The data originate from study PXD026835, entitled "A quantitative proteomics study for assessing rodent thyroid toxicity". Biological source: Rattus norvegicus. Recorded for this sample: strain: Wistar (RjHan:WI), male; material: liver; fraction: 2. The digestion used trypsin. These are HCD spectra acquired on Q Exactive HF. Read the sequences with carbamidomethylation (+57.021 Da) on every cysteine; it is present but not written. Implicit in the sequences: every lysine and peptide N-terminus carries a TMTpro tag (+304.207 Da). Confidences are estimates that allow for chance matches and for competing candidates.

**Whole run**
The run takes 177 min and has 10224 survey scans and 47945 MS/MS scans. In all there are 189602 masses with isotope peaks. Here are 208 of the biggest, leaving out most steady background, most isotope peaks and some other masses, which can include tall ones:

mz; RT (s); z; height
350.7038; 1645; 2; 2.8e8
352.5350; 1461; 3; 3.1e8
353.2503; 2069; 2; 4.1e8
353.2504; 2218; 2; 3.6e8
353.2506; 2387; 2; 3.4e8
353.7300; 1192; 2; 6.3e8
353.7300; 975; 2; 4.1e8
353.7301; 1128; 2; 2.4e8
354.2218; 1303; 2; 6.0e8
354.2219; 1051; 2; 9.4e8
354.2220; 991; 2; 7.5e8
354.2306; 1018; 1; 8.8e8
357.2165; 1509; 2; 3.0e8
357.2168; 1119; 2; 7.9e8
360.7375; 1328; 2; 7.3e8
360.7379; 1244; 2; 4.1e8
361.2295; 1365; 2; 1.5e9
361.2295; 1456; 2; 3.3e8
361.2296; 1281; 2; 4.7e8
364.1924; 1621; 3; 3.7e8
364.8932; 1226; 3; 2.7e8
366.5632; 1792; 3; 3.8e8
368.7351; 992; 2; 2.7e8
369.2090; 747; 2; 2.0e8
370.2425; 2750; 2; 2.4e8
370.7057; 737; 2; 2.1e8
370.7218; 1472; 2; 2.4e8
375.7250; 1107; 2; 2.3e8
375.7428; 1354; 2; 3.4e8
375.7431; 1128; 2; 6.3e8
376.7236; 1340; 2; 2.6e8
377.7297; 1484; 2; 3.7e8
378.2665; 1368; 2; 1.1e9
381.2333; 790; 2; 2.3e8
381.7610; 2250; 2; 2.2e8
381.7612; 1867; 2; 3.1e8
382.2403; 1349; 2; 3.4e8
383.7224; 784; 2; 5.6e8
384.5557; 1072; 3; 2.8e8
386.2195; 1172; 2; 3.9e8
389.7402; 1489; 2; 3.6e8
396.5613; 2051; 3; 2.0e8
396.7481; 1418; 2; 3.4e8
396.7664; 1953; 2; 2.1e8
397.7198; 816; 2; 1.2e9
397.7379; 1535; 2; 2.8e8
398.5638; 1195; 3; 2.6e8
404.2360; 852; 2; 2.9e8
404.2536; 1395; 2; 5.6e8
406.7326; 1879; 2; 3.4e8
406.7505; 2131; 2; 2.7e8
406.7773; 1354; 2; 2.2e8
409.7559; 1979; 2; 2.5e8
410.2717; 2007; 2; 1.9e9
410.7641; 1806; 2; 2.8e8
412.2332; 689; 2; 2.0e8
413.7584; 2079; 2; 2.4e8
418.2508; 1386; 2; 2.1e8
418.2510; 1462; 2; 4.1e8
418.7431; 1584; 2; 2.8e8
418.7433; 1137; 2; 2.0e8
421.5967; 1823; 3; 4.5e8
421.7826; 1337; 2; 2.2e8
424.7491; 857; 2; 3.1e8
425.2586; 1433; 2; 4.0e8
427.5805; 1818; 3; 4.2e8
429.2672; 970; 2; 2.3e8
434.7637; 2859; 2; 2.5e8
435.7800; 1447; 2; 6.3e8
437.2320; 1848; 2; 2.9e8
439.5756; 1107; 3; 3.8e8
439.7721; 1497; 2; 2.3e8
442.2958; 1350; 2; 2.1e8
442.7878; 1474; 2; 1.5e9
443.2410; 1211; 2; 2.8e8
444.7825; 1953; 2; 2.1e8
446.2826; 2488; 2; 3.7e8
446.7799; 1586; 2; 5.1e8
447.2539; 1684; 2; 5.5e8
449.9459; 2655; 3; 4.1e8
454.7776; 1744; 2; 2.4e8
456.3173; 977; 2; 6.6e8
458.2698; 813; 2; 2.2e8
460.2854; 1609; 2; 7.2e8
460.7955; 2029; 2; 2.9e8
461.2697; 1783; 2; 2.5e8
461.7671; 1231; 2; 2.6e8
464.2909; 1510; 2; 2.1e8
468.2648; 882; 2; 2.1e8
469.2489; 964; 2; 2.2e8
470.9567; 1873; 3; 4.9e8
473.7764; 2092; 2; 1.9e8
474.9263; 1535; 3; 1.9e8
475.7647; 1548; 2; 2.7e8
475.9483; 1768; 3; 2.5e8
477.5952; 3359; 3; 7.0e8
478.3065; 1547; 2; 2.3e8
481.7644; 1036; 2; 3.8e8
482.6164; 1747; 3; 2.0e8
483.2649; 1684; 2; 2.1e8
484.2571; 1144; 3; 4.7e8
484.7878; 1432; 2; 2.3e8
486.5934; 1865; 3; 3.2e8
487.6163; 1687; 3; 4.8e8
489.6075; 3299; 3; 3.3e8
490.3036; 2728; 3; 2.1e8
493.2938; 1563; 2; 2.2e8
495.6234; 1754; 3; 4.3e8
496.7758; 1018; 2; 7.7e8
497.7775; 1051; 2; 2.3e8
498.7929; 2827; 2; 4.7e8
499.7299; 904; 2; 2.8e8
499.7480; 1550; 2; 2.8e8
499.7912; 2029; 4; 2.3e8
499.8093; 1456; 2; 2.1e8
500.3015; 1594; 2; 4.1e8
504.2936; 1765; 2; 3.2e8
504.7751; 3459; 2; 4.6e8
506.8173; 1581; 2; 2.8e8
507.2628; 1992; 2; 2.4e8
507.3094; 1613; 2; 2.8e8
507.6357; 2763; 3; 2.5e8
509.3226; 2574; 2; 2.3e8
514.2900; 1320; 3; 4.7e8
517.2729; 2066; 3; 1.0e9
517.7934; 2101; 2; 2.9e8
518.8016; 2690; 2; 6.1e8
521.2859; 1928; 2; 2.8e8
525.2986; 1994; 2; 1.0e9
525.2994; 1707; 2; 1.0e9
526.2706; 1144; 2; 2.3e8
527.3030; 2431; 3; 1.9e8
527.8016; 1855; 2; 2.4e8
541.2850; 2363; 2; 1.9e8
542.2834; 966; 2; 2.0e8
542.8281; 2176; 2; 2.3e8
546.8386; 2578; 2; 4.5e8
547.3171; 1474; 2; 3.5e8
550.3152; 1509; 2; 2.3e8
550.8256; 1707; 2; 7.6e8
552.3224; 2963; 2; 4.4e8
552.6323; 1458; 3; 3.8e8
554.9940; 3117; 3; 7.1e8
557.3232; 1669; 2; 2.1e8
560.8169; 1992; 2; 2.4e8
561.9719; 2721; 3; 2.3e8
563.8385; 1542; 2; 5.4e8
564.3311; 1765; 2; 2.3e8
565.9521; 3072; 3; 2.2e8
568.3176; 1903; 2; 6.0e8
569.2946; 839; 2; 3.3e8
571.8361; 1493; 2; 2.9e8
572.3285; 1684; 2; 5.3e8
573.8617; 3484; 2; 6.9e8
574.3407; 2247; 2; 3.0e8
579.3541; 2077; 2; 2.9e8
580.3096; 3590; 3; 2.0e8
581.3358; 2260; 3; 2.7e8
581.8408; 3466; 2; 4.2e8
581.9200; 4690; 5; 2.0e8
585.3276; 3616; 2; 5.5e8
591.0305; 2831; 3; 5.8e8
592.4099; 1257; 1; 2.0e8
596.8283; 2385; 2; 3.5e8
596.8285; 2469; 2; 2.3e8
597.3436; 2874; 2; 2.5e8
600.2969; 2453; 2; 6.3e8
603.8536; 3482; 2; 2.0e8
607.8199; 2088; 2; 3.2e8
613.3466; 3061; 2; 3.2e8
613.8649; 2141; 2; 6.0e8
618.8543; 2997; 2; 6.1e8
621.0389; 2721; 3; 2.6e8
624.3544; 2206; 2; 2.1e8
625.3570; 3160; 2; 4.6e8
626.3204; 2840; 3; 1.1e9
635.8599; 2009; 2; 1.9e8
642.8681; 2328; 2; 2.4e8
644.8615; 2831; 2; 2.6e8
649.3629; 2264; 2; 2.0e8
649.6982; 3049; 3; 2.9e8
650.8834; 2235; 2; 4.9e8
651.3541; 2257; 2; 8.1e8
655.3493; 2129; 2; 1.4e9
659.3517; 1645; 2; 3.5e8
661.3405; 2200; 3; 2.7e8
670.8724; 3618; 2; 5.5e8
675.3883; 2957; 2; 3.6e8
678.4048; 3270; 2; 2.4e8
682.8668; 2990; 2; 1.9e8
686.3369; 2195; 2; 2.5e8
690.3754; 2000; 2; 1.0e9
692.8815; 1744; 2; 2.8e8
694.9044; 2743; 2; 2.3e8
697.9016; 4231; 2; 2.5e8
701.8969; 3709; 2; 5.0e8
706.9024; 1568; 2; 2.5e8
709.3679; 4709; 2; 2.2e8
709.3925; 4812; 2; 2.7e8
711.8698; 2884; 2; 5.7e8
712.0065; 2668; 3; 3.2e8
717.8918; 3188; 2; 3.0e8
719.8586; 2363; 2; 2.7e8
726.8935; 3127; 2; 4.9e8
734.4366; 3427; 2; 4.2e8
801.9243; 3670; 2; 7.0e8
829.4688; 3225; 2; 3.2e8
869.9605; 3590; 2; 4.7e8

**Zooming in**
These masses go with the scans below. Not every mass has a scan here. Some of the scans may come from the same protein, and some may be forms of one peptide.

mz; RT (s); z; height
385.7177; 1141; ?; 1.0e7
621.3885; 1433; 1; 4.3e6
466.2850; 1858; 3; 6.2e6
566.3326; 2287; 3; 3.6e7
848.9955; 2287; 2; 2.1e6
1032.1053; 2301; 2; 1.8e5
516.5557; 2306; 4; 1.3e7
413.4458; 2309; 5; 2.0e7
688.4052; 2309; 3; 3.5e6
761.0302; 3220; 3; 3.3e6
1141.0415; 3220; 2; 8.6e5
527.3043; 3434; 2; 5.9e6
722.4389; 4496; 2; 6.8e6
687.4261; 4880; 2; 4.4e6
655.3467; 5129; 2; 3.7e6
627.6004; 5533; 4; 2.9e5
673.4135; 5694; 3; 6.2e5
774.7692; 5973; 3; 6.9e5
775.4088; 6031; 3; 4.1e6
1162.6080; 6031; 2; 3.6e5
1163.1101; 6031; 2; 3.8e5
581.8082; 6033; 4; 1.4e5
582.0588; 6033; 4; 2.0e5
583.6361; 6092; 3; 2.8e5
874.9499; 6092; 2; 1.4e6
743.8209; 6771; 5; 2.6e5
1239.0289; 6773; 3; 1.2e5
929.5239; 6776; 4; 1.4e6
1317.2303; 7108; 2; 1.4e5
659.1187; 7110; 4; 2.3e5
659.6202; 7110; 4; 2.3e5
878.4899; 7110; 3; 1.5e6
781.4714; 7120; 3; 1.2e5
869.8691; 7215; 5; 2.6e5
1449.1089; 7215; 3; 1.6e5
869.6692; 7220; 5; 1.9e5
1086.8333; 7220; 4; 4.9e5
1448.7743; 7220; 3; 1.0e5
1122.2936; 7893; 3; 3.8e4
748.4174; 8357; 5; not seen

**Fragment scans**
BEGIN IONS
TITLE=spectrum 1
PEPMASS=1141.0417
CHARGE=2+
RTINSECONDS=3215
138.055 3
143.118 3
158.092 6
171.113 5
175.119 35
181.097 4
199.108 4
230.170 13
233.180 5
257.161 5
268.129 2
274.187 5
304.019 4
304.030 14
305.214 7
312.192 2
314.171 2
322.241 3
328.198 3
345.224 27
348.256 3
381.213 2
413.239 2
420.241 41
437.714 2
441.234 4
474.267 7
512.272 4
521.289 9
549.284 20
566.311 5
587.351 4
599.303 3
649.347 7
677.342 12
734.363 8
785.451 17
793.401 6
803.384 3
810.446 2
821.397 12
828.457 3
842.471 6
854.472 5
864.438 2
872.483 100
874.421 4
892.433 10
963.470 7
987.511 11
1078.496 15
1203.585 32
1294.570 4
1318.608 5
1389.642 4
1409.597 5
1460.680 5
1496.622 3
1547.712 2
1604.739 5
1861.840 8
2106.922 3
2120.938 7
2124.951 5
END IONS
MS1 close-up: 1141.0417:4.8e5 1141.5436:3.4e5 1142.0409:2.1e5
Fragment annotation:
y1	175.119
y2	274.187
y3	345.224
y4	474.267
y5	587.351
y7	785.451
y8	872.483
y9	987.511
y11	1203.585
y12	1318.608
y13	1389.642
y14	1460.680
y15	1547.712
y16	1604.739
y18	1861.840
b1	420.241
b2	549.284
b3	677.342
b4	734.363
b5	821.397
b6	892.433
b7	963.470
b8	1078.496
b10	1294.570
b11	1409.597
b12	1496.622
y1-NH3	158.092
y2-NH3	257.161
y3-NH3	328.198
y8-H2O	854.472
b5-H2O	803.384
b6-H2O	874.421
a2	521.289
a3	649.347
a5	793.401
a6	864.438
int AV-CO	143.118
int AV	171.113
int PT-H2O	181.097
int PT	199.108
int PTI	312.192
int IEA	314.171
int IEAV	413.239
int PTIE	441.234
int PTIEA	512.272
whole tag	305.214
Leading candidate: DEQGSAADSEDSPTIEAVR (prob. 99%)
Protein: Delta-aminolevulinic acid dehydratase (Alad, P06214)

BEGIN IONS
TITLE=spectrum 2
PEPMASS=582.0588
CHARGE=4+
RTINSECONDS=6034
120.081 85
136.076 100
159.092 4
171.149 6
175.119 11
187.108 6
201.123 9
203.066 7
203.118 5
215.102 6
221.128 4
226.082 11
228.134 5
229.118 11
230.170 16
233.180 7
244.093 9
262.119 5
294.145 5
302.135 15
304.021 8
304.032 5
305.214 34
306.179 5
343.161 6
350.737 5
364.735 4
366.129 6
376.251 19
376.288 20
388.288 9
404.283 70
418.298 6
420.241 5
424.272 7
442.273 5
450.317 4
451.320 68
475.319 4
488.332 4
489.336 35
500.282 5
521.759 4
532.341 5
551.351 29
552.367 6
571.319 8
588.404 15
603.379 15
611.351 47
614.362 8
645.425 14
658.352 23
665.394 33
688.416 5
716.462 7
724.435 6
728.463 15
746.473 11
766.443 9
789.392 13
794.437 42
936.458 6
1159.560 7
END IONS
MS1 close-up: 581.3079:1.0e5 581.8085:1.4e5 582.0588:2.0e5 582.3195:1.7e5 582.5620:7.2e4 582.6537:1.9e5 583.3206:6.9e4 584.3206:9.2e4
Fragment annotation:
y1	451.320
y2	611.351
y2++	306.179
y3	724.435
b1	404.283
b2	551.351
b3	665.394
b4	794.437
b7	1159.560
a1	376.288
a4	766.443
int DV-CO	187.108
int VE-CO	201.123
int SD	203.066
int DV	215.102
int NE-H2O	226.082
int NL	228.134
int VE	229.118
int NE	244.093
int FN	262.119
int SDV	302.135
int VEN	343.161
int YSD	366.129
immonium F	120.081
immonium Y	136.076
whole tag	305.214
Leading candidate: VFNEYSDVVENLCK at M+1 (prob. 99%)
Protein: UDP-glucuronosyltransferase 2B1 (Ugt2b1, P09875)

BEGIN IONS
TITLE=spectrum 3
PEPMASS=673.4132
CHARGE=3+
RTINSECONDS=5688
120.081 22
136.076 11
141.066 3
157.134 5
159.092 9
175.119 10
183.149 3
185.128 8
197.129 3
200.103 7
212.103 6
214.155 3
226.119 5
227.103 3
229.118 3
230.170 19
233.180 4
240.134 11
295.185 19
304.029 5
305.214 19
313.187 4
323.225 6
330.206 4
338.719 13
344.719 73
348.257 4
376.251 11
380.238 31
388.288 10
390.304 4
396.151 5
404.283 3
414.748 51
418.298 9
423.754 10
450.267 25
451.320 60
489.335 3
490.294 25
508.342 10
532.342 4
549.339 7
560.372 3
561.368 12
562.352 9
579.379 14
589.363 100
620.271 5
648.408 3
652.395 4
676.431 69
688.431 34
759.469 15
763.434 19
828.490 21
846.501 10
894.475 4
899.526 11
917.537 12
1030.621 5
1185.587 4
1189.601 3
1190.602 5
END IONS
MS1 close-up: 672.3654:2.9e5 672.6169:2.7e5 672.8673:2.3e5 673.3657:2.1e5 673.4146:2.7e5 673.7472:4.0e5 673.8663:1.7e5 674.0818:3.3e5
Fragment annotation:
y1	451.320
y2	579.379
y3	676.431
y3++	338.719
b1	376.251
b2	490.294
b3	589.363
b4	688.431
b5	759.469
b6	846.501
b7	917.537
b8	1030.621
y2-NH3	562.352
y3-NH3++	330.206
b6-H2O	828.490
b7-H2O	899.526
a1	348.257
a3	561.368
int AL-CO	157.134
int AL	185.128
int AQ	200.103
int PQ	226.119
int NVV	313.187
whole tag	305.214
Leading candidate: ANVVASALAQIPQK (prob. 99%)
Protein: UDP-glucuronosyltransferase 2B1 (Ugt2b1, P09875)

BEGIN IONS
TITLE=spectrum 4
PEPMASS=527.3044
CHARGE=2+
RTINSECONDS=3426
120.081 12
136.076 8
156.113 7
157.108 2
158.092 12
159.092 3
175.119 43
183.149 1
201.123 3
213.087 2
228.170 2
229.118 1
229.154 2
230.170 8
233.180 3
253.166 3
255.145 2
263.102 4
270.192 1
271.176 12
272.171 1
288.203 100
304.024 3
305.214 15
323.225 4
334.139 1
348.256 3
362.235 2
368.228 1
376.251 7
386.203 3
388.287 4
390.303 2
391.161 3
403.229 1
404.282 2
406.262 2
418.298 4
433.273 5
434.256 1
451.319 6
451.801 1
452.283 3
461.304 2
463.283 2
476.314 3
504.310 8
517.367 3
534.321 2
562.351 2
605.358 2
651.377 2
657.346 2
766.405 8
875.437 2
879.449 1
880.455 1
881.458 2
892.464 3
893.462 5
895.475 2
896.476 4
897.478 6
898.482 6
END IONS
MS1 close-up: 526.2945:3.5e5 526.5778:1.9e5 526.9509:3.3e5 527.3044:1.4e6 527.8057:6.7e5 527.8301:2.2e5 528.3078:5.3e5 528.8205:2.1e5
Fragment annotation:
y1	175.119
y2	288.203
y3	403.229
b1	376.251
b2	433.273
b3	504.310
b4	651.377
b5	766.405
y1-H2O	157.108
y1-NH3	158.092
y2-H2O	270.192
y2-NH3	271.176
y3-NH3	386.203
a1	348.256
a3	476.314
int DL-CO	201.123
int DL	229.118
int FD	263.102
int AFD	334.139
int GAFD	391.161
immonium F	120.081
whole tag	305.214
Leading candidate: AGAFDLR (prob. 99%)
Protein: Delta-aminolevulinic acid dehydratase (Alad, P06214)

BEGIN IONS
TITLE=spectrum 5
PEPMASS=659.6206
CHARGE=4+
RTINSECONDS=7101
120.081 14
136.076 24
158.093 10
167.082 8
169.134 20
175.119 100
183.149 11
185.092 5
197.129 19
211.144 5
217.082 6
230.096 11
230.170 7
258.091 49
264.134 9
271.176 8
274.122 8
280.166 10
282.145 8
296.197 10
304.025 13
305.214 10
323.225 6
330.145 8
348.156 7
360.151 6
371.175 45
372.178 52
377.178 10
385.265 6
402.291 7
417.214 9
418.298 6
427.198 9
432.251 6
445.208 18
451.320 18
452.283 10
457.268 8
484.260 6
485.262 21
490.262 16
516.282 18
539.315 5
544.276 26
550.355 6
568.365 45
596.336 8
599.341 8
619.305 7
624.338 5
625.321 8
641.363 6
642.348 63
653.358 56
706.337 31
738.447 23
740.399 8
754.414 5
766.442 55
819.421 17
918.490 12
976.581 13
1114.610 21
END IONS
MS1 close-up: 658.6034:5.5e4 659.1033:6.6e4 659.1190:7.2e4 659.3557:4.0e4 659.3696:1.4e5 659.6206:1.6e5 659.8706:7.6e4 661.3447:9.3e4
Fragment annotation:
y1	175.119
y3	377.178
y4	490.262
y5	619.305
y6	706.337
y7	819.421
y8	918.490
y10	1114.610
b1	452.283
b2	539.315
b3	596.336
b4	653.358
b5	766.442
b7	976.581
y1-NH3	158.093
y3-NH3	360.151
a5	738.447
int PPS-H2O	264.134
int PPS	282.145
int VPV	296.197
int PSY-H2O	330.145
int PSY	348.156
int PPSY	445.208
int PPSYV	544.276
immonium F	120.081
immonium Y	136.076
whole tag	305.214
Leading candidate: FSGGLPLPPSYVPVVLSELSDR at M+2 (prob. 99%)
Protein: UDP-glucuronosyltransferase 2B1 (Ugt2b1, P09875)

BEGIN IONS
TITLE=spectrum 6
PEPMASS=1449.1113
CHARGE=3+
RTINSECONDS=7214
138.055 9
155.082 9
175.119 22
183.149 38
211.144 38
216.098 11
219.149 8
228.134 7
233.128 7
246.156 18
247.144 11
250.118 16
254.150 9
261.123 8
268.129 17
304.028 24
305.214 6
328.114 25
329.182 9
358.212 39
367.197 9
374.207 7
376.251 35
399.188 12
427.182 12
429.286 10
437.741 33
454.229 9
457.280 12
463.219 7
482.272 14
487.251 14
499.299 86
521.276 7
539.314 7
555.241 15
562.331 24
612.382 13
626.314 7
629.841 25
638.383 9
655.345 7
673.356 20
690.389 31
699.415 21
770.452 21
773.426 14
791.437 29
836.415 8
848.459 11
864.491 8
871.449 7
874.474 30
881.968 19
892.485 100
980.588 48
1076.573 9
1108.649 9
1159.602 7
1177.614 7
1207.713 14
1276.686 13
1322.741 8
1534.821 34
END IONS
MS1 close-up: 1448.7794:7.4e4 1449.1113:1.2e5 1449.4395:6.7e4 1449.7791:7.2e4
Fragment annotation:
y1	175.119
y2	246.156
y5	499.299
y6	612.382
y7	699.415
y8	770.452
y10	980.588
y11	1108.649
y12	1207.713
y13	1322.741
y15	1534.821
b1	376.251
b2	562.331
b3	690.389
b4	791.437
b5	892.485
b7	1076.573
b8	1177.614
b9	1276.686
y5-NH3	482.272
b4-H2O	773.426
b5-H2O	874.474
b8-H2O	1159.602
a5	864.491
int PG	155.082
int PI-CO	183.149
int PI	211.144
int TN	216.098
int FV-CO	219.149
int NL	228.134
int YP-CO	233.128
int FV	247.144
int PGV	254.150
int YP	261.123
int PDD	328.114
int TNL	329.182
int PIF	358.212
int IYP	374.207
int DVPD	427.182
int PIFV	457.280
int FVTD	463.219
int YPIF	521.276
int PDDVQ	555.241
int PIFVTD	673.356
whole tag	305.214
Leading candidate: AWQTTPSTVSATNLIYPIFVTDVPDDVQPIASLPGVAR at M+1 (prob. 99%)
Protein: Delta-aminolevulinic acid dehydratase (Alad, P06214)

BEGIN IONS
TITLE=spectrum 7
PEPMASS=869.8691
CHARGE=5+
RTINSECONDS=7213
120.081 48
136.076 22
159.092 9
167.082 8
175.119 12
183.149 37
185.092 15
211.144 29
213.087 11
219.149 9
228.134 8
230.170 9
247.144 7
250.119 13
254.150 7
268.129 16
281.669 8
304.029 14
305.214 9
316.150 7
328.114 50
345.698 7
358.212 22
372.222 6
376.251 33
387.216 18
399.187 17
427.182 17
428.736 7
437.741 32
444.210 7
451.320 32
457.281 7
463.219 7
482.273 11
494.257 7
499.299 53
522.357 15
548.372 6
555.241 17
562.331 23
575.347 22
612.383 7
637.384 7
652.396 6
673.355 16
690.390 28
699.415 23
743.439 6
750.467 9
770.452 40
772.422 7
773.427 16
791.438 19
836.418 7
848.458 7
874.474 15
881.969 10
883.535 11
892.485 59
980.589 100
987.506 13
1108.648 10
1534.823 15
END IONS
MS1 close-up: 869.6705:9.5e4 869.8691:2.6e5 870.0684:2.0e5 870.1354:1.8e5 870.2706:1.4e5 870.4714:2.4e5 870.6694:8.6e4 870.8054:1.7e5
Fragment annotation:
y1	175.119
y5	499.299
y6	612.383
y7	699.415
y8	770.452
y9	883.535
y10	980.589
y11	1108.648
y15	1534.823
b1	376.251
b2	562.331
b3	690.390
b4	791.438
b5	892.485
y5-NH3	482.273
b4-H2O	773.427
b5-H2O	874.474
int PS-H2O	167.082
int PI-CO	183.149
int PS	185.092
int PI	211.144
int PD	213.087
int FV-CO	219.149
int NL	228.134
int FV	247.144
int PGV	254.150
int VTD	316.150
int PDD	328.114
int PIF	358.212
int DVPD	427.182
int PIFV	457.281
int FVTD	463.219
int PDDVQ	555.241
int PIFVTD	673.355
immonium F	120.081
immonium Y	136.076
immonium W	159.092
whole tag	305.214
Leading candidate: AWQTTPSTVSATNLIYPIFVTDVPDDVQPIASLPGVAR at M+1 (prob. 90%)
Protein: Delta-aminolevulinic acid dehydratase (Alad, P06214)

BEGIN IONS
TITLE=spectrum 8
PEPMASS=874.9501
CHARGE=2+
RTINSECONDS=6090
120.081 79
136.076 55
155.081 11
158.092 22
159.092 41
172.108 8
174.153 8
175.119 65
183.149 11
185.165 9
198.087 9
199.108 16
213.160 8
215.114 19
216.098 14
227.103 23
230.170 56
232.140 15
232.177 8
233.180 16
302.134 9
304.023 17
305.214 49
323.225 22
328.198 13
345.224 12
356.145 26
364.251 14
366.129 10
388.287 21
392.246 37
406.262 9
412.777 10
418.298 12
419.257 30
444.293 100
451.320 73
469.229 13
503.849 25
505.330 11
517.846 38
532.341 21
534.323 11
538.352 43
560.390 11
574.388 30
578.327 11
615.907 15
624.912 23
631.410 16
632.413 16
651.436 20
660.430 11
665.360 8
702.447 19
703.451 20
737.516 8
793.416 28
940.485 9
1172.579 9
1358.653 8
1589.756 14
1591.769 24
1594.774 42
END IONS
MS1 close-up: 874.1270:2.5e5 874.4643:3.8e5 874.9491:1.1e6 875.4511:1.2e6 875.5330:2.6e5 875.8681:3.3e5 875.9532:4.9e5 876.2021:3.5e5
Fragment annotation:
y1	175.119
y2	232.140
y3	345.224
y4	444.293
b1	392.246
b2	578.327
b3	665.360
b4	793.416
b5	940.485
y1-NH3	158.092
y2-NH3	215.114
y3-NH3	328.198
b7-H2O	1172.579
a1	364.251
int SDV	302.134
int YSD	366.129
immonium F	120.081
immonium Y	136.076
immonium W	159.092
whole tag	305.214
Leading candidate: SWSQFYSDVLGR (prob. 99%)
Protein: UDP-glucuronosyltransferase 2B1 (Ugt2b1, P09875)

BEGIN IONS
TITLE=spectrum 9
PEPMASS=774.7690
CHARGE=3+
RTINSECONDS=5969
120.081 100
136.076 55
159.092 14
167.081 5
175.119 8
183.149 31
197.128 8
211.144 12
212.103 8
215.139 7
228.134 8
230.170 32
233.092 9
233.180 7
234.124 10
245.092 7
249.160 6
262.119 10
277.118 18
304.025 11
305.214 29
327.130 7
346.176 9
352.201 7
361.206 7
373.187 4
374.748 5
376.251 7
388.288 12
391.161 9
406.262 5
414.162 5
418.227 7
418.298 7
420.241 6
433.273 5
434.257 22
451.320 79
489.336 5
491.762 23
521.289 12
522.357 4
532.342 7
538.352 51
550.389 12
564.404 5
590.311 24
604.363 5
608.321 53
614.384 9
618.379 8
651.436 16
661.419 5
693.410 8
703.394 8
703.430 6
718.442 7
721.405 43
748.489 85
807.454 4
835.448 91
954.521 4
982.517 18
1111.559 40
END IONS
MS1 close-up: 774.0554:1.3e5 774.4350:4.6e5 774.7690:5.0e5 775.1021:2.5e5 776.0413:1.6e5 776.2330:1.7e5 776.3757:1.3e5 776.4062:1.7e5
Fragment annotation:
y1	451.320
y2	538.352
y3	651.436
y4	748.489
y4++	374.748
b1	434.257
b2	521.289
b3	608.321
b4	721.405
b5	835.448
b6	982.517
b7	1111.559
b3-H2O	590.311
b4-H2O	703.394
a1	406.262
a4	693.410
a5	807.454
a6	954.521
int PL-CO	183.149
int VP	197.128
int PL	211.144
int IN	228.134
int NF-CO	234.124
int NF	262.119
int FE	277.118
int NFE	391.161
immonium F	120.081
immonium Y	136.076
whole tag	305.214
Leading candidate: ESSINFEIYSVPLSK at M+1 (prob. 99%)
Protein: UDP-glucuronosyltransferase 2B1 (Ugt2b1, P09875)

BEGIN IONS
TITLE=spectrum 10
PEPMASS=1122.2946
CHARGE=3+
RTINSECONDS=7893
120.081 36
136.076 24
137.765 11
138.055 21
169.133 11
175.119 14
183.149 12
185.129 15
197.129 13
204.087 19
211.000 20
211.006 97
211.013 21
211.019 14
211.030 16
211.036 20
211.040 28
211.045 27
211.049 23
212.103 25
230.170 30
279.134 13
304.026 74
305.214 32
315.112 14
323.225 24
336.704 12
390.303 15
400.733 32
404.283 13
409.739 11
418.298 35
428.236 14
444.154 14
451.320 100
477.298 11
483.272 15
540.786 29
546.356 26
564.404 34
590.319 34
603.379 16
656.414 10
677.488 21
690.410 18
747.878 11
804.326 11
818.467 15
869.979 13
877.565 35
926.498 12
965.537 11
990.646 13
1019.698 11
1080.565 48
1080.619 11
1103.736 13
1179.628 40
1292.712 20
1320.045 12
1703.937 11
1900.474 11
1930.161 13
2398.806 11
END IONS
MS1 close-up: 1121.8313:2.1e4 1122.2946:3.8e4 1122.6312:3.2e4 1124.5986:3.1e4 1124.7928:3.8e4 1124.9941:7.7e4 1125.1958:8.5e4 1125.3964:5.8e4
Fragment annotation:
y1	451.320
y2	564.404
y3	677.488
y5	877.565
y6	990.646
y7	1103.736
b1	418.298
b2	546.356
b3	603.379
b4	690.410
b5	818.467
b6	965.537
b7	1080.565
b8	1179.628
b9	1292.712
a1	390.303
int GPC	315.112
int PCGE	444.154
immonium F	120.081
whole tag	305.214
Leading candidate: LQGSQFDVILADAVGPCGELLAELLK (prob. 99%)
Protein: UDP-glucuronosyltransferase 2B1 (Ugt2b1, P09875)

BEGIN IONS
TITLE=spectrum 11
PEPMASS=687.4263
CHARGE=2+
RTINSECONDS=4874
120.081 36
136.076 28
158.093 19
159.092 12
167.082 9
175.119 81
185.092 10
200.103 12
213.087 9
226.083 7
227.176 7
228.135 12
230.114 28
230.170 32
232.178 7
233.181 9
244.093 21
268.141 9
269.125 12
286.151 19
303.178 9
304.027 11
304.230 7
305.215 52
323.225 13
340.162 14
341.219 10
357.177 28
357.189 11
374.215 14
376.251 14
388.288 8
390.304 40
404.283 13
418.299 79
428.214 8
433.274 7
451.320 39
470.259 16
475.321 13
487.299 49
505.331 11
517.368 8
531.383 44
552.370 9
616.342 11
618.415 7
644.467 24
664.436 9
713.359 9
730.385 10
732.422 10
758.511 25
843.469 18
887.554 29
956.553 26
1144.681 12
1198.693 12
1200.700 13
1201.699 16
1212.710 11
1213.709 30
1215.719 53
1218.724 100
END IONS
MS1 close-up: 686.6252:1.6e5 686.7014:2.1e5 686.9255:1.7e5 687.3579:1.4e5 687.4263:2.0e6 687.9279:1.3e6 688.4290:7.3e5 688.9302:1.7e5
Fragment annotation:
y1	175.119
y2	303.178
y3	374.215
y4	487.299
y5	616.342
y6	730.385
y7	843.469
y8	956.553
b1	418.299
b2	531.383
b3	644.467
b4	758.511
b5	887.554
y1-NH3	158.093
y2-NH3	286.151
y3-NH3	357.189
y6-NH3	713.359
a1	390.304
int AQ	200.103
int NE-H2O	226.083
int IL	227.176
int LN	228.135
int NE	244.093
int ILN	341.219
int LNE	357.177
int NELA	428.214
int ILNE	470.259
whole tag	305.215
Leading candidate: IILNELAQR (prob. 99%)
Protein: UDP-glucuronosyltransferase 2B1 (Ugt2b1, P09875)

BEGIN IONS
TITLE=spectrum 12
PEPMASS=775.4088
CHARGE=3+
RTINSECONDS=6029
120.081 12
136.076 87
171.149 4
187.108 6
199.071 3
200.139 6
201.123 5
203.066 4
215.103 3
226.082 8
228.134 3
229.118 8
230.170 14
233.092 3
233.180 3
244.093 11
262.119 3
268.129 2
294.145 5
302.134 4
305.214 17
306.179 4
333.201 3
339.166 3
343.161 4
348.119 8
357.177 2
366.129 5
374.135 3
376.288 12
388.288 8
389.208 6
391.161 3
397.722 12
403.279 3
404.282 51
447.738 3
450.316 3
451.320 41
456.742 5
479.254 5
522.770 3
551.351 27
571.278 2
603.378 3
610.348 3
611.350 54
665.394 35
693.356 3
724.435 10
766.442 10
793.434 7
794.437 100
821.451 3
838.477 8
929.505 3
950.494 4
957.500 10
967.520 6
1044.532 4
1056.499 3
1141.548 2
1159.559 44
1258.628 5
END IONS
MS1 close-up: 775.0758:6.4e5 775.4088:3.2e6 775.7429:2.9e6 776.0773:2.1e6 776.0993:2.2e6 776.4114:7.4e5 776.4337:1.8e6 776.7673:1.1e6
Fragment annotation:
y1	451.320
y2	611.350
y2++	306.179
y3	724.435
y4	838.477
y5	967.520
b1	404.282
b2	551.351
b3	665.394
b4	794.437
b5	957.500
b6	1044.532
b7	1159.559
b8	1258.628
y4-NH3	821.451
y5-NH3	950.494
b7-H2O	1141.548
a1	376.288
a4	766.442
a5	929.505
int DV-CO	187.108
int NL-CO	200.139
int VE-CO	201.123
int SD	203.066
int DV	215.103
int NE-H2O	226.082
int NL	228.134
int VE	229.118
int NE	244.093
int FN	262.119
int SDV	302.134
int ENL-H2O	339.166
int VEN	343.161
int YSD-H2O	348.119
int ENL	357.177
int YSD	366.129
int FNE	391.161
immonium F	120.081
immonium Y	136.076
whole tag	305.214
Leading candidate: VFNEYSDVVENLCK (prob. 99%)
Protein: UDP-glucuronosyltransferase 2B1 (Ugt2b1, P09875)

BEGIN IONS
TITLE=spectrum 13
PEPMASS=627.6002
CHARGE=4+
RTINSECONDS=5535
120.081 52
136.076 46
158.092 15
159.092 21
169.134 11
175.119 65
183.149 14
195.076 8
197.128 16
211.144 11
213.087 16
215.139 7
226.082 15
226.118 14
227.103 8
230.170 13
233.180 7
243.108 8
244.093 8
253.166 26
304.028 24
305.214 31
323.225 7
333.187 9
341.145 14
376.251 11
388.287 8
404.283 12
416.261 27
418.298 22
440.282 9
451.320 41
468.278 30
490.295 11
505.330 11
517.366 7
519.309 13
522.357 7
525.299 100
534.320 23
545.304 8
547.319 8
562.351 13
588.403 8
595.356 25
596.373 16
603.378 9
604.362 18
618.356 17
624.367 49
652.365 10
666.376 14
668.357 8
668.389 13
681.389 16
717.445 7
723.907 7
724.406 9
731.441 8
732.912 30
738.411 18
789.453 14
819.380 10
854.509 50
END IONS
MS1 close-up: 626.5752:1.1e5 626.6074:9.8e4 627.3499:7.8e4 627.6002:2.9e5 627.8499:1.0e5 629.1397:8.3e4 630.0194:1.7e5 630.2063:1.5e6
Fragment annotation:
y1	175.119
y4	416.261
y5	545.304
y8	854.509
y10++	562.351
b1	468.278
b2	525.299
b3	624.367
b4	738.411
y1-NH3	158.092
a1	440.282
a3	596.373
immonium Y	136.076
whole tag	305.214
Leading candidate: YGVNQLEEM[+15.9949]LRPLVEAGLR (prob. 90%)
Protein: Delta-aminolevulinic acid dehydratase (Alad, P06214)

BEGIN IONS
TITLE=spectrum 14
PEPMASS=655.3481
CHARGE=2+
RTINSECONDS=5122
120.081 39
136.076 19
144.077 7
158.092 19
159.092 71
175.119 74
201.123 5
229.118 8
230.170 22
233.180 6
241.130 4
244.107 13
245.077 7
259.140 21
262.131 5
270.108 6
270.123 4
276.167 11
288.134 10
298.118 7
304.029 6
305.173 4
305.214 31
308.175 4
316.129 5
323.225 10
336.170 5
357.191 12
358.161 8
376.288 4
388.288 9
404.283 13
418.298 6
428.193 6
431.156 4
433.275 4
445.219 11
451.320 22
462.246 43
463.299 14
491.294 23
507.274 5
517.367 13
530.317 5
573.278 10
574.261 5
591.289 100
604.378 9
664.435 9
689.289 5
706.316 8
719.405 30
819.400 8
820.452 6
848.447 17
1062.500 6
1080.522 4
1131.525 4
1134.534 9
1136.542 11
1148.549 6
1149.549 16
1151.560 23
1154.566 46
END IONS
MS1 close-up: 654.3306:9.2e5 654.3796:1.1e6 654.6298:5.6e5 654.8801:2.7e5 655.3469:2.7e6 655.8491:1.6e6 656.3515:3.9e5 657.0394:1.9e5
Fragment annotation:
y1	175.119
y2	276.167
y3	462.246
y4	591.289
y5	706.316
y6	819.400
b1	491.294
b2	604.378
b3	719.405
b4	848.447
y1-NH3	158.092
y2-NH3	259.140
y3-NH3	445.219
y4-H2O	573.278
y4-NH3	574.261
y5-NH3	689.289
a1	463.299
a4	820.452
int ID-CO	201.123
int ID	229.118
int DE	245.077
int WT-H2O	270.123
int WT	288.134
int EW-H2O	298.118
int EW	316.129
int IDE	358.161
int DEW	431.156
immonium W	159.092
whole tag	305.214
Leading candidate: WIDEWTR (prob. 99%)
Protein: UDP-glucuronosyltransferase 2B1 (Ugt2b1, P09875)

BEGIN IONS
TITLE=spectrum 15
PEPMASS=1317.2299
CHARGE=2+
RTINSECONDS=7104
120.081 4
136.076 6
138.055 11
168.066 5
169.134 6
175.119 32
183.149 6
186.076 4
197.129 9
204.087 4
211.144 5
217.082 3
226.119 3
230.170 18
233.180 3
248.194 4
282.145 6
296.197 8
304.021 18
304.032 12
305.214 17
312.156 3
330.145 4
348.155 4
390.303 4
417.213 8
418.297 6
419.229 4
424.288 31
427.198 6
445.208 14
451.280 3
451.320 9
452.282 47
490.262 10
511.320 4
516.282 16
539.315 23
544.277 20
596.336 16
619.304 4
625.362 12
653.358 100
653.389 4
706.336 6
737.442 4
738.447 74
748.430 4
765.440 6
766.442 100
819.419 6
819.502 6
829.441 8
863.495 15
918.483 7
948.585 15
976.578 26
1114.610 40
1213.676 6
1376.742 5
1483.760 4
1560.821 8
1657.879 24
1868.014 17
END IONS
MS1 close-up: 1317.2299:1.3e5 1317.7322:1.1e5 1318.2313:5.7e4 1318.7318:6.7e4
Fragment annotation:
y1	175.119
y4	490.262
y5	619.304
y6	706.336
y7	819.419
y8	918.483
y10	1114.610
y11	1213.676
y12	1376.742
y14	1560.821
y15	1657.879
y15++	829.441
y17	1868.014
b1	452.282
b2	539.315
b3	596.336
b4	653.358
b5	766.442
b6	863.495
b7	976.578
b5-H2O	748.430
a1	424.288
a2	511.320
a4	625.362
a5	738.447
a7	948.585
int VP-CO	169.134
int LP-CO	183.149
int VP	197.129
int LP	211.144
int SE	217.082
int PPS	282.145
int VPV	296.197
int PSY-H2O	330.145
int PSY	348.155
int PPSY	445.208
int PPSYV	544.277
immonium F	120.081
immonium Y	136.076
whole tag	305.214
Leading candidate: FSGGLPLPPSYVPVVLSELSDR (prob. 99%)
Protein: UDP-glucuronosyltransferase 2B1 (Ugt2b1, P09875)

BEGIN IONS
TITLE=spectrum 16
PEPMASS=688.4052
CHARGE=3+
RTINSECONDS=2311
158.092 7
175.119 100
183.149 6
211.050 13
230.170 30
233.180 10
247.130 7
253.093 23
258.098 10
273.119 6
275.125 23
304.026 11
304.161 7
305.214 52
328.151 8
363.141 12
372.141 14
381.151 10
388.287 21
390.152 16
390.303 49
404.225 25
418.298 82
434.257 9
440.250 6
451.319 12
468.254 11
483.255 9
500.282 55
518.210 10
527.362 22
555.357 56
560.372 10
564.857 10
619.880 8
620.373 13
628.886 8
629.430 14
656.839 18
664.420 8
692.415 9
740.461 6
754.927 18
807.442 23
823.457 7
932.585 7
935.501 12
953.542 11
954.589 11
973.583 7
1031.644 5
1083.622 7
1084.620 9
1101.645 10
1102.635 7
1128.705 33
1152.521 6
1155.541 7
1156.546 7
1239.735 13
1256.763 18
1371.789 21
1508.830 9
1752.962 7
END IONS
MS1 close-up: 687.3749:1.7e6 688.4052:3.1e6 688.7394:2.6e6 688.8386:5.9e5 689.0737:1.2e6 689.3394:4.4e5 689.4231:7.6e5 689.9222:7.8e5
Fragment annotation:
y1	175.119
y4	500.282
y5	932.585
y6	1031.644
y7	1128.705
y7++	564.857
y8	1256.763
y8++	628.886
y9	1371.789
y10++	754.927
y11++	823.457
b1	418.298
b2	555.357
b3	692.415
b4	807.442
b4++	404.225
b5	935.501
b5++	468.254
y1-NH3	158.092
y2-NH3	273.119
y4-NH3	483.255
y8-NH3	1239.735
y8-H2O++	619.880
y8-NH3++	620.373
a1	390.303
a2	527.362
a3	664.420
int HH-CO	247.130
int HD	253.093
int HH	275.125
int HDQ	381.151
int HHD	390.152
int HHDQ	518.210
int PVK	629.430
int PVKPLD	954.589
whole tag	305.214
Leading candidate: IHHDQPVKPLDR (prob. 99%)
Protein: UDP-glucuronosyltransferase 2B1 (Ugt2b1, P09875) (or a close relative)

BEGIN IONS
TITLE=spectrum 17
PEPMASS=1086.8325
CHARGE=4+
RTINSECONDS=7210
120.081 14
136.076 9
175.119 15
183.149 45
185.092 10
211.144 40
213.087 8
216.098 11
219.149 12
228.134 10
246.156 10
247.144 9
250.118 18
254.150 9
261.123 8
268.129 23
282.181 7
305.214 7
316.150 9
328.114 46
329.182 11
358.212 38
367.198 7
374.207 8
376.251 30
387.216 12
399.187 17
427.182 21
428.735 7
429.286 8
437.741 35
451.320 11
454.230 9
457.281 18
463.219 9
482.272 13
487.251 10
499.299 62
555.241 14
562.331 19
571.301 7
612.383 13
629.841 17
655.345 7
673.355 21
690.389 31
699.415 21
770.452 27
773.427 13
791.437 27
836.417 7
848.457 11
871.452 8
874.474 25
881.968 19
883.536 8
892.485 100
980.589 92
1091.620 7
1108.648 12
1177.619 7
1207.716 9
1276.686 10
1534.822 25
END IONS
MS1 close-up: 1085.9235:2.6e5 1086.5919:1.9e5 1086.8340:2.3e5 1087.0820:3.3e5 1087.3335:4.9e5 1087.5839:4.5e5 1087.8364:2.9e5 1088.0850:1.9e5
Fragment annotation:
y1	175.119
y2	246.156
y5	499.299
y6	612.383
y7	699.415
y8	770.452
y9	883.536
y10	980.589
y11	1108.648
y12	1207.716
y15	1534.822
b1	376.251
b2	562.331
b3	690.389
b4	791.437
b5	892.485
b8	1177.619
b9	1276.686
y5-NH3	482.272
y11-NH3	1091.620
b4-H2O	773.427
b5-H2O	874.474
int PI-CO	183.149
int PS	185.092
int PI	211.144
int PD	213.087
int TN	216.098
int FV-CO	219.149
int NL	228.134
int FV	247.144
int PGV	254.150
int YP	261.123
int PIA	282.181
int VTD	316.150
int PDD	328.114
int TNL	329.182
int PIF	358.212
int IYP	374.207
int DVPD	427.182
int PIFV	457.281
int FVTD	463.219
int PDDVQ	555.241
int PIFVTD	673.355
immonium F	120.081
immonium Y	136.076
whole tag	305.214
Leading candidate: AWQTTPSTVSATNLIYPIFVTDVPDDVQPIASLPGVAR (prob. 90%)
Protein: Delta-aminolevulinic acid dehydratase (Alad, P06214)

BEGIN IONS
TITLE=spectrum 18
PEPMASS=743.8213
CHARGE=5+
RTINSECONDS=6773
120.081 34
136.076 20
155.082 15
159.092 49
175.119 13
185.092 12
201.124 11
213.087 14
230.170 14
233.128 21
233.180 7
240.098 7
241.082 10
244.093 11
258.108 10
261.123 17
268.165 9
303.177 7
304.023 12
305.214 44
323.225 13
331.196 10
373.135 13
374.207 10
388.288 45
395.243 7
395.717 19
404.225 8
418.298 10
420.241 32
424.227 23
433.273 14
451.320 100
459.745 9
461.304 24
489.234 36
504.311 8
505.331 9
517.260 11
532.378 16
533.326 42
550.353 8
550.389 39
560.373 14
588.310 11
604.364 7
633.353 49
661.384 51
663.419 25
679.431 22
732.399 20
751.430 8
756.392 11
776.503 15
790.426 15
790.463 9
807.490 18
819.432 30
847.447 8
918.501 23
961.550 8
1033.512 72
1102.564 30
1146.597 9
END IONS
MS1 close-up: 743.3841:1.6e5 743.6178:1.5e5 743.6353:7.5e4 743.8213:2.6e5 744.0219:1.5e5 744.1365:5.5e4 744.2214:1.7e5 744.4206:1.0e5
Fragment annotation:
y1	451.320
y2	550.389
y3	679.431
y4	807.490
y8++	633.353
b1	420.241
b2	533.326
b3	661.384
b4	790.426
b5	847.447
b7	1033.512
b8	1146.597
b12++	961.550
y2-H2O	532.378
y4-NH3	790.463
y4-H2O++	395.243
a2	505.331
int PG	155.082
int PY-CO	233.128
int QE-H2O	240.098
int GAD	244.093
int QE	258.108
int PY	261.123
int PGL	268.165
int EGAD	373.135
int LPY	374.207
int PYLD	489.234
int MVK	663.419
int LMVK	776.503
immonium Y	136.076
whole tag	305.214
Leading candidate: DIQEGADILMVKPGLPYLDMVQEVK at M+1 (prob. 99%)
Protein: Delta-aminolevulinic acid dehydratase (Alad, P06214)

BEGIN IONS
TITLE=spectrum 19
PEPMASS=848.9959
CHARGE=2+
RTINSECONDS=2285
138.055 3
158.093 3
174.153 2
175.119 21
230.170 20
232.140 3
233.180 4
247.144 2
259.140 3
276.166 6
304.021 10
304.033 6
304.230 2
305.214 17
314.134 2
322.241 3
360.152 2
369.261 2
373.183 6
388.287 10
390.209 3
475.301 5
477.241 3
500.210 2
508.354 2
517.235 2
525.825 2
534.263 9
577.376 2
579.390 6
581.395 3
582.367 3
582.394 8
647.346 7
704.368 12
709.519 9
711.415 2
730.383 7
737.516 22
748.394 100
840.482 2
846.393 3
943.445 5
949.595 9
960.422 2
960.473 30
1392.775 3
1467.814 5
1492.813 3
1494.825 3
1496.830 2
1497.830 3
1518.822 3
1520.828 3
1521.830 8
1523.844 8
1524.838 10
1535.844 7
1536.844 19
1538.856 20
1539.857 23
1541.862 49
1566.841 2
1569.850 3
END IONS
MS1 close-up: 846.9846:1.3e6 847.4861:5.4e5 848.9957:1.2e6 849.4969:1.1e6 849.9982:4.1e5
Fragment annotation:
y1	175.119
y2	276.166
y3	390.209
y4	477.241
y5	534.263
y6	647.346
y7	748.394
y9	960.473
b1	737.516
b3	949.595
b5++	582.367
b8++	711.415
y1-NH3	158.093
y2-NH3	259.140
y3-NH3	373.183
y5-NH3	517.235
y7-H2O	730.383
y8-NH3	846.393
y9-NH3	943.445
a1	709.519
prec-NH3++	840.482
int PDT	314.134
int GSNT	360.152
whole tag	305.214
Leading candidate: KPDTLGSNTR (prob. 99%)
Protein: UDP-glucuronosyltransferase 2B1 (Ugt2b1, P09875)

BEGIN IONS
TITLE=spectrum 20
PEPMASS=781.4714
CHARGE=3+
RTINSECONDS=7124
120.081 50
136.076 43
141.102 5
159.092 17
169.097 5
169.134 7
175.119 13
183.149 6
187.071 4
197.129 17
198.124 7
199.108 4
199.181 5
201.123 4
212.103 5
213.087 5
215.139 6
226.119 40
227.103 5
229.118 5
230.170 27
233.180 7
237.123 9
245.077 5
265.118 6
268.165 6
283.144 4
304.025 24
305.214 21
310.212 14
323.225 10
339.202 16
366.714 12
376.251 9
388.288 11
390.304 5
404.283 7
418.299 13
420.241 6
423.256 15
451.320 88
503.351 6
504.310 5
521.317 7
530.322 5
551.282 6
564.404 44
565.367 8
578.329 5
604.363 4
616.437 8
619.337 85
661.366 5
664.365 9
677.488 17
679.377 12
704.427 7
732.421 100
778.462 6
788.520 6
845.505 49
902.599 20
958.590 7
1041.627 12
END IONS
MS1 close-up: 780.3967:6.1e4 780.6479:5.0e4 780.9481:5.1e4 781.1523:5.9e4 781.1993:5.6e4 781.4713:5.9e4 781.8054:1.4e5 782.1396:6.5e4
Fragment annotation:
y1	451.320
y2	564.404
y3	677.488
y5	902.599
b1	376.251
b3	504.310
b4	619.337
b5	732.421
b6	845.505
b7	958.590
y4-NH3	788.520
b8-H2O	1041.627
a5	704.427
int AP-CO	141.102
int AP	169.097
int AD	187.071
int IT-H2O	197.129
int PQ-CO	198.124
int DI-CO	201.123
int IT	215.139
int PQ	226.119
int DI	229.118
int TY-CO	237.123
int TY	265.118
int PQL	339.202
immonium F	120.081
immonium Y	136.076
whole tag	305.214
Leading candidate: AGADIIITYFAPQLLK (prob. 99%)
Protein: Delta-aminolevulinic acid dehydratase (Alad, P06214)

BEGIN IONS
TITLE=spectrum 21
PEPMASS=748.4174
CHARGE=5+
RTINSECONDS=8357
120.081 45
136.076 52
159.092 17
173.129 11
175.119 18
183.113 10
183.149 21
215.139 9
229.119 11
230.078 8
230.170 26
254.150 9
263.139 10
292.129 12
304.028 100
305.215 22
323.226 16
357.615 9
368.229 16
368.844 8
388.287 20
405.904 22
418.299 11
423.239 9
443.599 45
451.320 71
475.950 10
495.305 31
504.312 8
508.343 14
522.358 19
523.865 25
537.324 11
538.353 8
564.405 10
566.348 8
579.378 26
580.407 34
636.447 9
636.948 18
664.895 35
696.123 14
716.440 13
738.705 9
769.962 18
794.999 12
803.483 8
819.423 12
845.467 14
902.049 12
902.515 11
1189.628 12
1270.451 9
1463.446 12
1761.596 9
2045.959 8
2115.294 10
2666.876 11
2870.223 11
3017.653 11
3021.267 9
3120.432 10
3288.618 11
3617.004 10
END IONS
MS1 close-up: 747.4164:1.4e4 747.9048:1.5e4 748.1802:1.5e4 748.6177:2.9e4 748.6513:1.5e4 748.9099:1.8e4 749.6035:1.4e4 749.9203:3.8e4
Fragment annotation:
y1	451.320
y2	522.358
y3	579.378
y4	716.440
y5	902.515
y12++	819.423
b3++	495.305
b5+++	405.904
b6++	664.895
b6+++	443.599
b7+++	475.950
b8++	769.962
b9+++	537.324
immonium F	120.081
immonium Y	136.076
immonium W	159.092
whole tag	305.215
Leading candidate: DKHPELPLAVYQVSGEFAMLWHGAK at M+2 (prob. 99%)
Protein: Delta-aminolevulinic acid dehydratase (Alad, P06214)

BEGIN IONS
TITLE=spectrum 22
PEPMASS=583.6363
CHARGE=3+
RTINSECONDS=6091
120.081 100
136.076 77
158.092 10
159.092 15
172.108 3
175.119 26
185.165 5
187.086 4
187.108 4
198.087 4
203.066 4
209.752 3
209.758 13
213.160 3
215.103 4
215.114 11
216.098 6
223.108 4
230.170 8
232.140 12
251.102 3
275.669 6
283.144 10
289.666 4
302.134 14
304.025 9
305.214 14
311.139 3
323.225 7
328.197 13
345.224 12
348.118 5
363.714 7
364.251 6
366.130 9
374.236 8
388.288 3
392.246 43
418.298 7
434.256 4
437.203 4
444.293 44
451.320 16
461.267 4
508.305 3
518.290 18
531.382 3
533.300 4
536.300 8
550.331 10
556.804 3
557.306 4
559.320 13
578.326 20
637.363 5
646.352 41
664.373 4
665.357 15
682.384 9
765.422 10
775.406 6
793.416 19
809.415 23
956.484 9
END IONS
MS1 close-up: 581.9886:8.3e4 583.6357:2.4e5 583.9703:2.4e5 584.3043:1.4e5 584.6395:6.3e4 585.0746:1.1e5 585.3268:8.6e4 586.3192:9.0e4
Same neutral mass as scan 8, in a different charge state and at about the same time. The peaks in common include scan 8's b1, b2, b3, b4, y1, y2, y3 and y4.
Fragment annotation:
y1	175.119
y2	232.140
y3	345.224
y4	444.293
y5	559.320
y6	646.352
y7	809.415
y8	956.484
b1	392.246
b2	578.326
b3	665.357
b4	793.416
y1-NH3	158.092
y2-NH3	215.114
y3-NH3	328.197
b4-H2O	775.406
a1	364.251
a2	550.331
a3	637.363
a4	765.422
int VL-CO	185.165
int DV-CO	187.108
int SQ-H2O	198.087
int SD	203.066
int VL	213.160
int DV	215.103
int SQ	216.098
int YS-CO	223.108
int YS	251.102
int FY-CO	283.144
int SDV	302.134
int FY	311.139
int YSD-H2O	348.118
int YSD	366.130
immonium F	120.081
immonium Y	136.076
immonium W	159.092
whole tag	305.214
Leading candidate: SWSQFYSDVLGR (prob. 99%)
Protein: UDP-glucuronosyltransferase 2B1 (Ugt2b1, P09875)

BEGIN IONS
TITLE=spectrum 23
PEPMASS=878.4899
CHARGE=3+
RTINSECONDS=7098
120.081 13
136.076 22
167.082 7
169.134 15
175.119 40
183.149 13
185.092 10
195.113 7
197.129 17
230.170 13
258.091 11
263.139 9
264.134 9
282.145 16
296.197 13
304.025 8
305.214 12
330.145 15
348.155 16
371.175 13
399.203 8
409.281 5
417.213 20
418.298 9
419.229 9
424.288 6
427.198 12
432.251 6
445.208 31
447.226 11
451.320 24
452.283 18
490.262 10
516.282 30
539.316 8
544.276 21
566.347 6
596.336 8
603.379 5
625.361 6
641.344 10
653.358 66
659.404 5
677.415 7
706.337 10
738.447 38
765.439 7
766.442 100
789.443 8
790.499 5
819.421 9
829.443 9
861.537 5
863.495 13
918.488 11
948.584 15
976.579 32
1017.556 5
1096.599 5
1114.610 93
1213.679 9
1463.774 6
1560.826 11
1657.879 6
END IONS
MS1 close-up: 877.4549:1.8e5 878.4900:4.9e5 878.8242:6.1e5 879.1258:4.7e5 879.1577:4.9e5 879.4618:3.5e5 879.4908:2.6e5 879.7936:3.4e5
Same neutral mass as scan 15, in a different charge state and at about the same time. Shared peaks include scan 15's y6, y7, y8, y10, y11, y14, y15 and y15++.
Fragment annotation:
y1	175.119
y4	490.262
y6	706.337
y7	819.421
y8	918.488
y9	1017.556
y10	1114.610
y11	1213.679
y13	1463.774
y14	1560.826
y15	1657.879
y15++	829.443
b1	452.283
b2	539.316
b3	596.336
b4	653.358
b5	766.442
b6	863.495
b7	976.579
y10-H2O	1096.599
a1	424.288
a4	625.361
a5	738.447
a7	948.584
int PS-H2O	167.082
int VP-CO	169.134
int PS	185.092
int PP	195.113
int VP	197.129
int YV	263.139
int PPS-H2O	264.134
int PPS	282.145
int VPV	296.197
int PSY-H2O	330.145
int PSY	348.155
int PVVL	409.281
int PPSY	445.208
int PSYV	447.226
int PPSYV	544.276
immonium F	120.081
immonium Y	136.076
whole tag	305.214
Leading candidate: FSGGLPLPPSYVPVVLSELSDR (prob. 99%)
Protein: UDP-glucuronosyltransferase 2B1 (Ugt2b1, P09875)

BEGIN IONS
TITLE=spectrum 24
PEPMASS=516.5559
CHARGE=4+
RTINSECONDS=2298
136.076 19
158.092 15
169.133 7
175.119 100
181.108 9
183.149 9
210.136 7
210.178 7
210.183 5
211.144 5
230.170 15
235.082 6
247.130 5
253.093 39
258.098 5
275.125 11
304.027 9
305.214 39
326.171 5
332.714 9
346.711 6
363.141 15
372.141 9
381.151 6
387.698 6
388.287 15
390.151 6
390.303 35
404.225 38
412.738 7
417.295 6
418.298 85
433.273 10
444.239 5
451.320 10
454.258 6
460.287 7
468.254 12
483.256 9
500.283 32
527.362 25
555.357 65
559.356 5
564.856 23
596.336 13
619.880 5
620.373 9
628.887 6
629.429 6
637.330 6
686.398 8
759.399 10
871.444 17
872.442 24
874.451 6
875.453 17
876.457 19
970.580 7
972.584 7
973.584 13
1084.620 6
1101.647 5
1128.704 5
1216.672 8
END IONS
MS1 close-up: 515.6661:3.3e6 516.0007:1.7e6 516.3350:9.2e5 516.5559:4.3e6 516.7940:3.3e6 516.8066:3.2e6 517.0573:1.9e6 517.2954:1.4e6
Same neutral mass as scan 16, at another charge and at about the same time. The peaks in common include scan 16's b2, b4++, b5++, y1, y4, y7, y7++ and y8++.
Fragment annotation:
y1	175.119
y4	500.283
y7	1128.704
y7++	564.856
y8++	628.887
y9++	686.398
b1	418.298
b2	555.357
b3++	346.711
b4++	404.225
b5++	468.254
y1-NH3	158.092
y4-NH3	483.256
y8-H2O++	619.880
y8-NH3++	620.373
a1	390.303
a2	527.362
int PL-CO	183.149
int PL	211.144
int HH-CO	247.130
int HD	253.093
int HH	275.125
int PLD	326.171
int HDQ	381.151
int HHD	390.151
int PVK	629.429
whole tag	305.214
Leading candidate: IHHDQPVKPLDR (prob. 99%)
Protein: UDP-glucuronosyltransferase 2B1 (Ugt2b1, P09875) (or a close relative)

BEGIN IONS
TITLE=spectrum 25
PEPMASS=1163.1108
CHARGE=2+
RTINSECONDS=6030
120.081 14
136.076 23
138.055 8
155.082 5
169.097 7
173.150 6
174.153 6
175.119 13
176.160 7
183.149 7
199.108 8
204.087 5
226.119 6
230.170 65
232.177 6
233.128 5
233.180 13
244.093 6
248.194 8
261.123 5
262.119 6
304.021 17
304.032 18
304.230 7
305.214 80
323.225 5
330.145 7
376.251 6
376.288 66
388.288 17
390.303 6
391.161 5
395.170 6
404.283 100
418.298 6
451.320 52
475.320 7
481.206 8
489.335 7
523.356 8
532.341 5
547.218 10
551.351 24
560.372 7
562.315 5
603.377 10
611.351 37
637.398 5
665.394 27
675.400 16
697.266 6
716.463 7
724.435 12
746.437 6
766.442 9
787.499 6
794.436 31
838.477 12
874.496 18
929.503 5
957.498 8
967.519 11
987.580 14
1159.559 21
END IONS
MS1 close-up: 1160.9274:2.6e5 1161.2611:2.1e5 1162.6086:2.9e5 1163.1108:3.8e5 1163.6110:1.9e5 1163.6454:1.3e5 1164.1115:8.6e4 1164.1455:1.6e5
Fragment annotation:
y1	451.320
y2	611.351
y3	724.435
y4	838.477
y5	967.519
b1	404.283
b2	551.351
b3	665.394
b4	794.436
b5	957.498
b7	1159.559
a1	376.288
a2	523.356
a3	637.398
a4	766.442
a5	929.503
int NE	244.093
int FN	262.119
int FNE	391.161
immonium F	120.081
immonium Y	136.076
whole tag	305.214
Leading candidate: VFNEYSDVVENLCK at M+1 (prob. 99%)
Protein: UDP-glucuronosyltransferase 2B1 (Ugt2b1, P09875)

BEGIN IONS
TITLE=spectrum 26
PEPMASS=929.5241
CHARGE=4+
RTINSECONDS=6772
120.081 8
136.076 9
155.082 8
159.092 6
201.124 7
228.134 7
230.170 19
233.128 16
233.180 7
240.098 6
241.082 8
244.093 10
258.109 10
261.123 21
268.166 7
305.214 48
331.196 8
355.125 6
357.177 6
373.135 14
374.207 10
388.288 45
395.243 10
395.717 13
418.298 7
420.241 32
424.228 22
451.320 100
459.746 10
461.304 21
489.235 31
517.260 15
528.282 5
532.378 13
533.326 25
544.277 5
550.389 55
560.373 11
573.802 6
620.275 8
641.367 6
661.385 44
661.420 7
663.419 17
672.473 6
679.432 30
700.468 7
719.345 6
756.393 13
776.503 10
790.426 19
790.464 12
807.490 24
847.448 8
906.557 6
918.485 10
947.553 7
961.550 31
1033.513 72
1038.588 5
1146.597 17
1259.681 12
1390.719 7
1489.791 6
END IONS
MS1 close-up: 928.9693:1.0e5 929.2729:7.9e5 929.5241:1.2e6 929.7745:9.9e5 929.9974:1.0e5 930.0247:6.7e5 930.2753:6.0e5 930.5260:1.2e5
Fragment annotation:
y1	451.320
y2	550.389
y3	679.432
y4	807.490
y5	906.557
b1	420.241
b2	533.326
b3	661.385
b4	790.426
b5	847.448
b6	918.485
b7	1033.513
b8	1146.597
b9	1259.681
b10	1390.719
b11	1489.791
b12++	961.550
b14++	1038.588
y2-H2O	532.378
y3-H2O	661.420
y4-NH3	790.464
y4-H2O++	395.243
int PG	155.082
int VQ	228.134
int PY-CO	233.128
int QE-H2O	240.098
int GAD	244.093
int QE	258.109
int PY	261.123
int PGL	268.166
int VQE	357.177
int EGAD	373.135
int LPY	374.207
int PYLD	489.235
int PGLPY	528.282
int PYLDM	620.275
int PGLPYL	641.367
int MVK	663.419
int KPGL	700.468
int PYLDMV	719.345
int LMVK	776.503
immonium Y	136.076
whole tag	305.214
Leading candidate: DIQEGADILMVKPGLPYLDMVQEVK at M+1 (prob. 99%)
Protein: Delta-aminolevulinic acid dehydratase (Alad, P06214)

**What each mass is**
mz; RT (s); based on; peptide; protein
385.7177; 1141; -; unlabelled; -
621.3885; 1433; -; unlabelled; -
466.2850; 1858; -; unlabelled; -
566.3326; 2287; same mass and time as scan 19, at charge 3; KPDTLGSNTR; Ugt2b1
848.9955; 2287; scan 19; KPDTLGSNTR; Ugt2b1
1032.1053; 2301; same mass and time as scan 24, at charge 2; IHHDQPVKPLDR; Ugt2b1 (or a close relative)
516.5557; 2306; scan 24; IHHDQPVKPLDR; Ugt2b1 (or a close relative)
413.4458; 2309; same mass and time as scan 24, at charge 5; IHHDQPVKPLDR; Ugt2b1 (or a close relative)
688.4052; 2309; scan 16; IHHDQPVKPLDR; Ugt2b1 (or a close relative)
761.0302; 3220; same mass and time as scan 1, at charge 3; DEQGSAADSEDSPTIEAVR; Alad
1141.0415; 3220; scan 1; DEQGSAADSEDSPTIEAVR; Alad
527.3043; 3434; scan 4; AGAFDLR; Alad
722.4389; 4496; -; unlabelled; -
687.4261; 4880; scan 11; IILNELAQR; Ugt2b1
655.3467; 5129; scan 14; WIDEWTR; Ugt2b1
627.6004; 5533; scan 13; YGVNQLEEM[+15.9949]LRPLVEAGLR; Alad
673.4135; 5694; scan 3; ANVVASALAQIPQK; Ugt2b1
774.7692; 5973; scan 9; ESSINFEIYSVPLSK at M+1; Ugt2b1
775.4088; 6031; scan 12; VFNEYSDVVENLCK; Ugt2b1
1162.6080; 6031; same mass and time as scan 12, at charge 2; VFNEYSDVVENLCK; Ugt2b1
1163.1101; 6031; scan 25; VFNEYSDVVENLCK at M+1; Ugt2b1
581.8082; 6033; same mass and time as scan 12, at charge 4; VFNEYSDVVENLCK; Ugt2b1
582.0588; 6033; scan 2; VFNEYSDVVENLCK at M+1; Ugt2b1
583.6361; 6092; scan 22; SWSQFYSDVLGR; Ugt2b1
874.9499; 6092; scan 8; SWSQFYSDVLGR; Ugt2b1
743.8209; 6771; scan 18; DIQEGADILMVKPGLPYLDMVQEVK at M+1; Alad
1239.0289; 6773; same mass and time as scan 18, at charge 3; DIQEGADILMVKPGLPYLDMVQEVK at M+1; Alad
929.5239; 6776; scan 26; DIQEGADILMVKPGLPYLDMVQEVK at M+1; Alad
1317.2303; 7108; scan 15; FSGGLPLPPSYVPVVLSELSDR; Ugt2b1
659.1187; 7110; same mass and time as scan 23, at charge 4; FSGGLPLPPSYVPVVLSELSDR; Ugt2b1
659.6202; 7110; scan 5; FSGGLPLPPSYVPVVLSELSDR at M+2; Ugt2b1
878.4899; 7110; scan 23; FSGGLPLPPSYVPVVLSELSDR; Ugt2b1
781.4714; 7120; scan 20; AGADIIITYFAPQLLK; Alad
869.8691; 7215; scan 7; AWQTTPSTVSATNLIYPIFVTDVPDDVQPIASLPGVAR at M+1; Alad
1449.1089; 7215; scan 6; AWQTTPSTVSATNLIYPIFVTDVPDDVQPIASLPGVAR at M+1; Alad
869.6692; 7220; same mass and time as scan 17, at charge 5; AWQTTPSTVSATNLIYPIFVTDVPDDVQPIASLPGVAR; Alad
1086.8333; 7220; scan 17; AWQTTPSTVSATNLIYPIFVTDVPDDVQPIASLPGVAR; Alad
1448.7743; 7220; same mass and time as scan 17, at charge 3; AWQTTPSTVSATNLIYPIFVTDVPDDVQPIASLPGVAR; Alad
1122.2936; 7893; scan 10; LQGSQFDVILADAVGPCGELLAELLK; Ugt2b1
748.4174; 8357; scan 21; DKHPELPLAVYQVSGEFAMLWHGAK at M+2; Alad

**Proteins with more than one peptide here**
- Scans 1, 4, 6, 7, 13, 17, 18, 20, 21 and 26: 7 peptides of Delta-aminolevulinic acid dehydratase (Alad, P06214). These scans cover residues 18-74, 88-106, 241-297 and 310-325 of its 330 residues.
- Scans 2, 3, 5, 8, 9, 10, 11, 12, 14, 15, 16, 19, 22, 23, 24 and 25: 10 peptides of UDP-glucuronosyltransferase 2B1 (Ugt2b1, P09875). These scans cover residues 41-49, 69-83, 93-99, 116-129, 141-166, 184-205, 232-243, 322-335, 344-353 and 449-460 of its 529 residues. 1 of the peptides could also come from a close relative.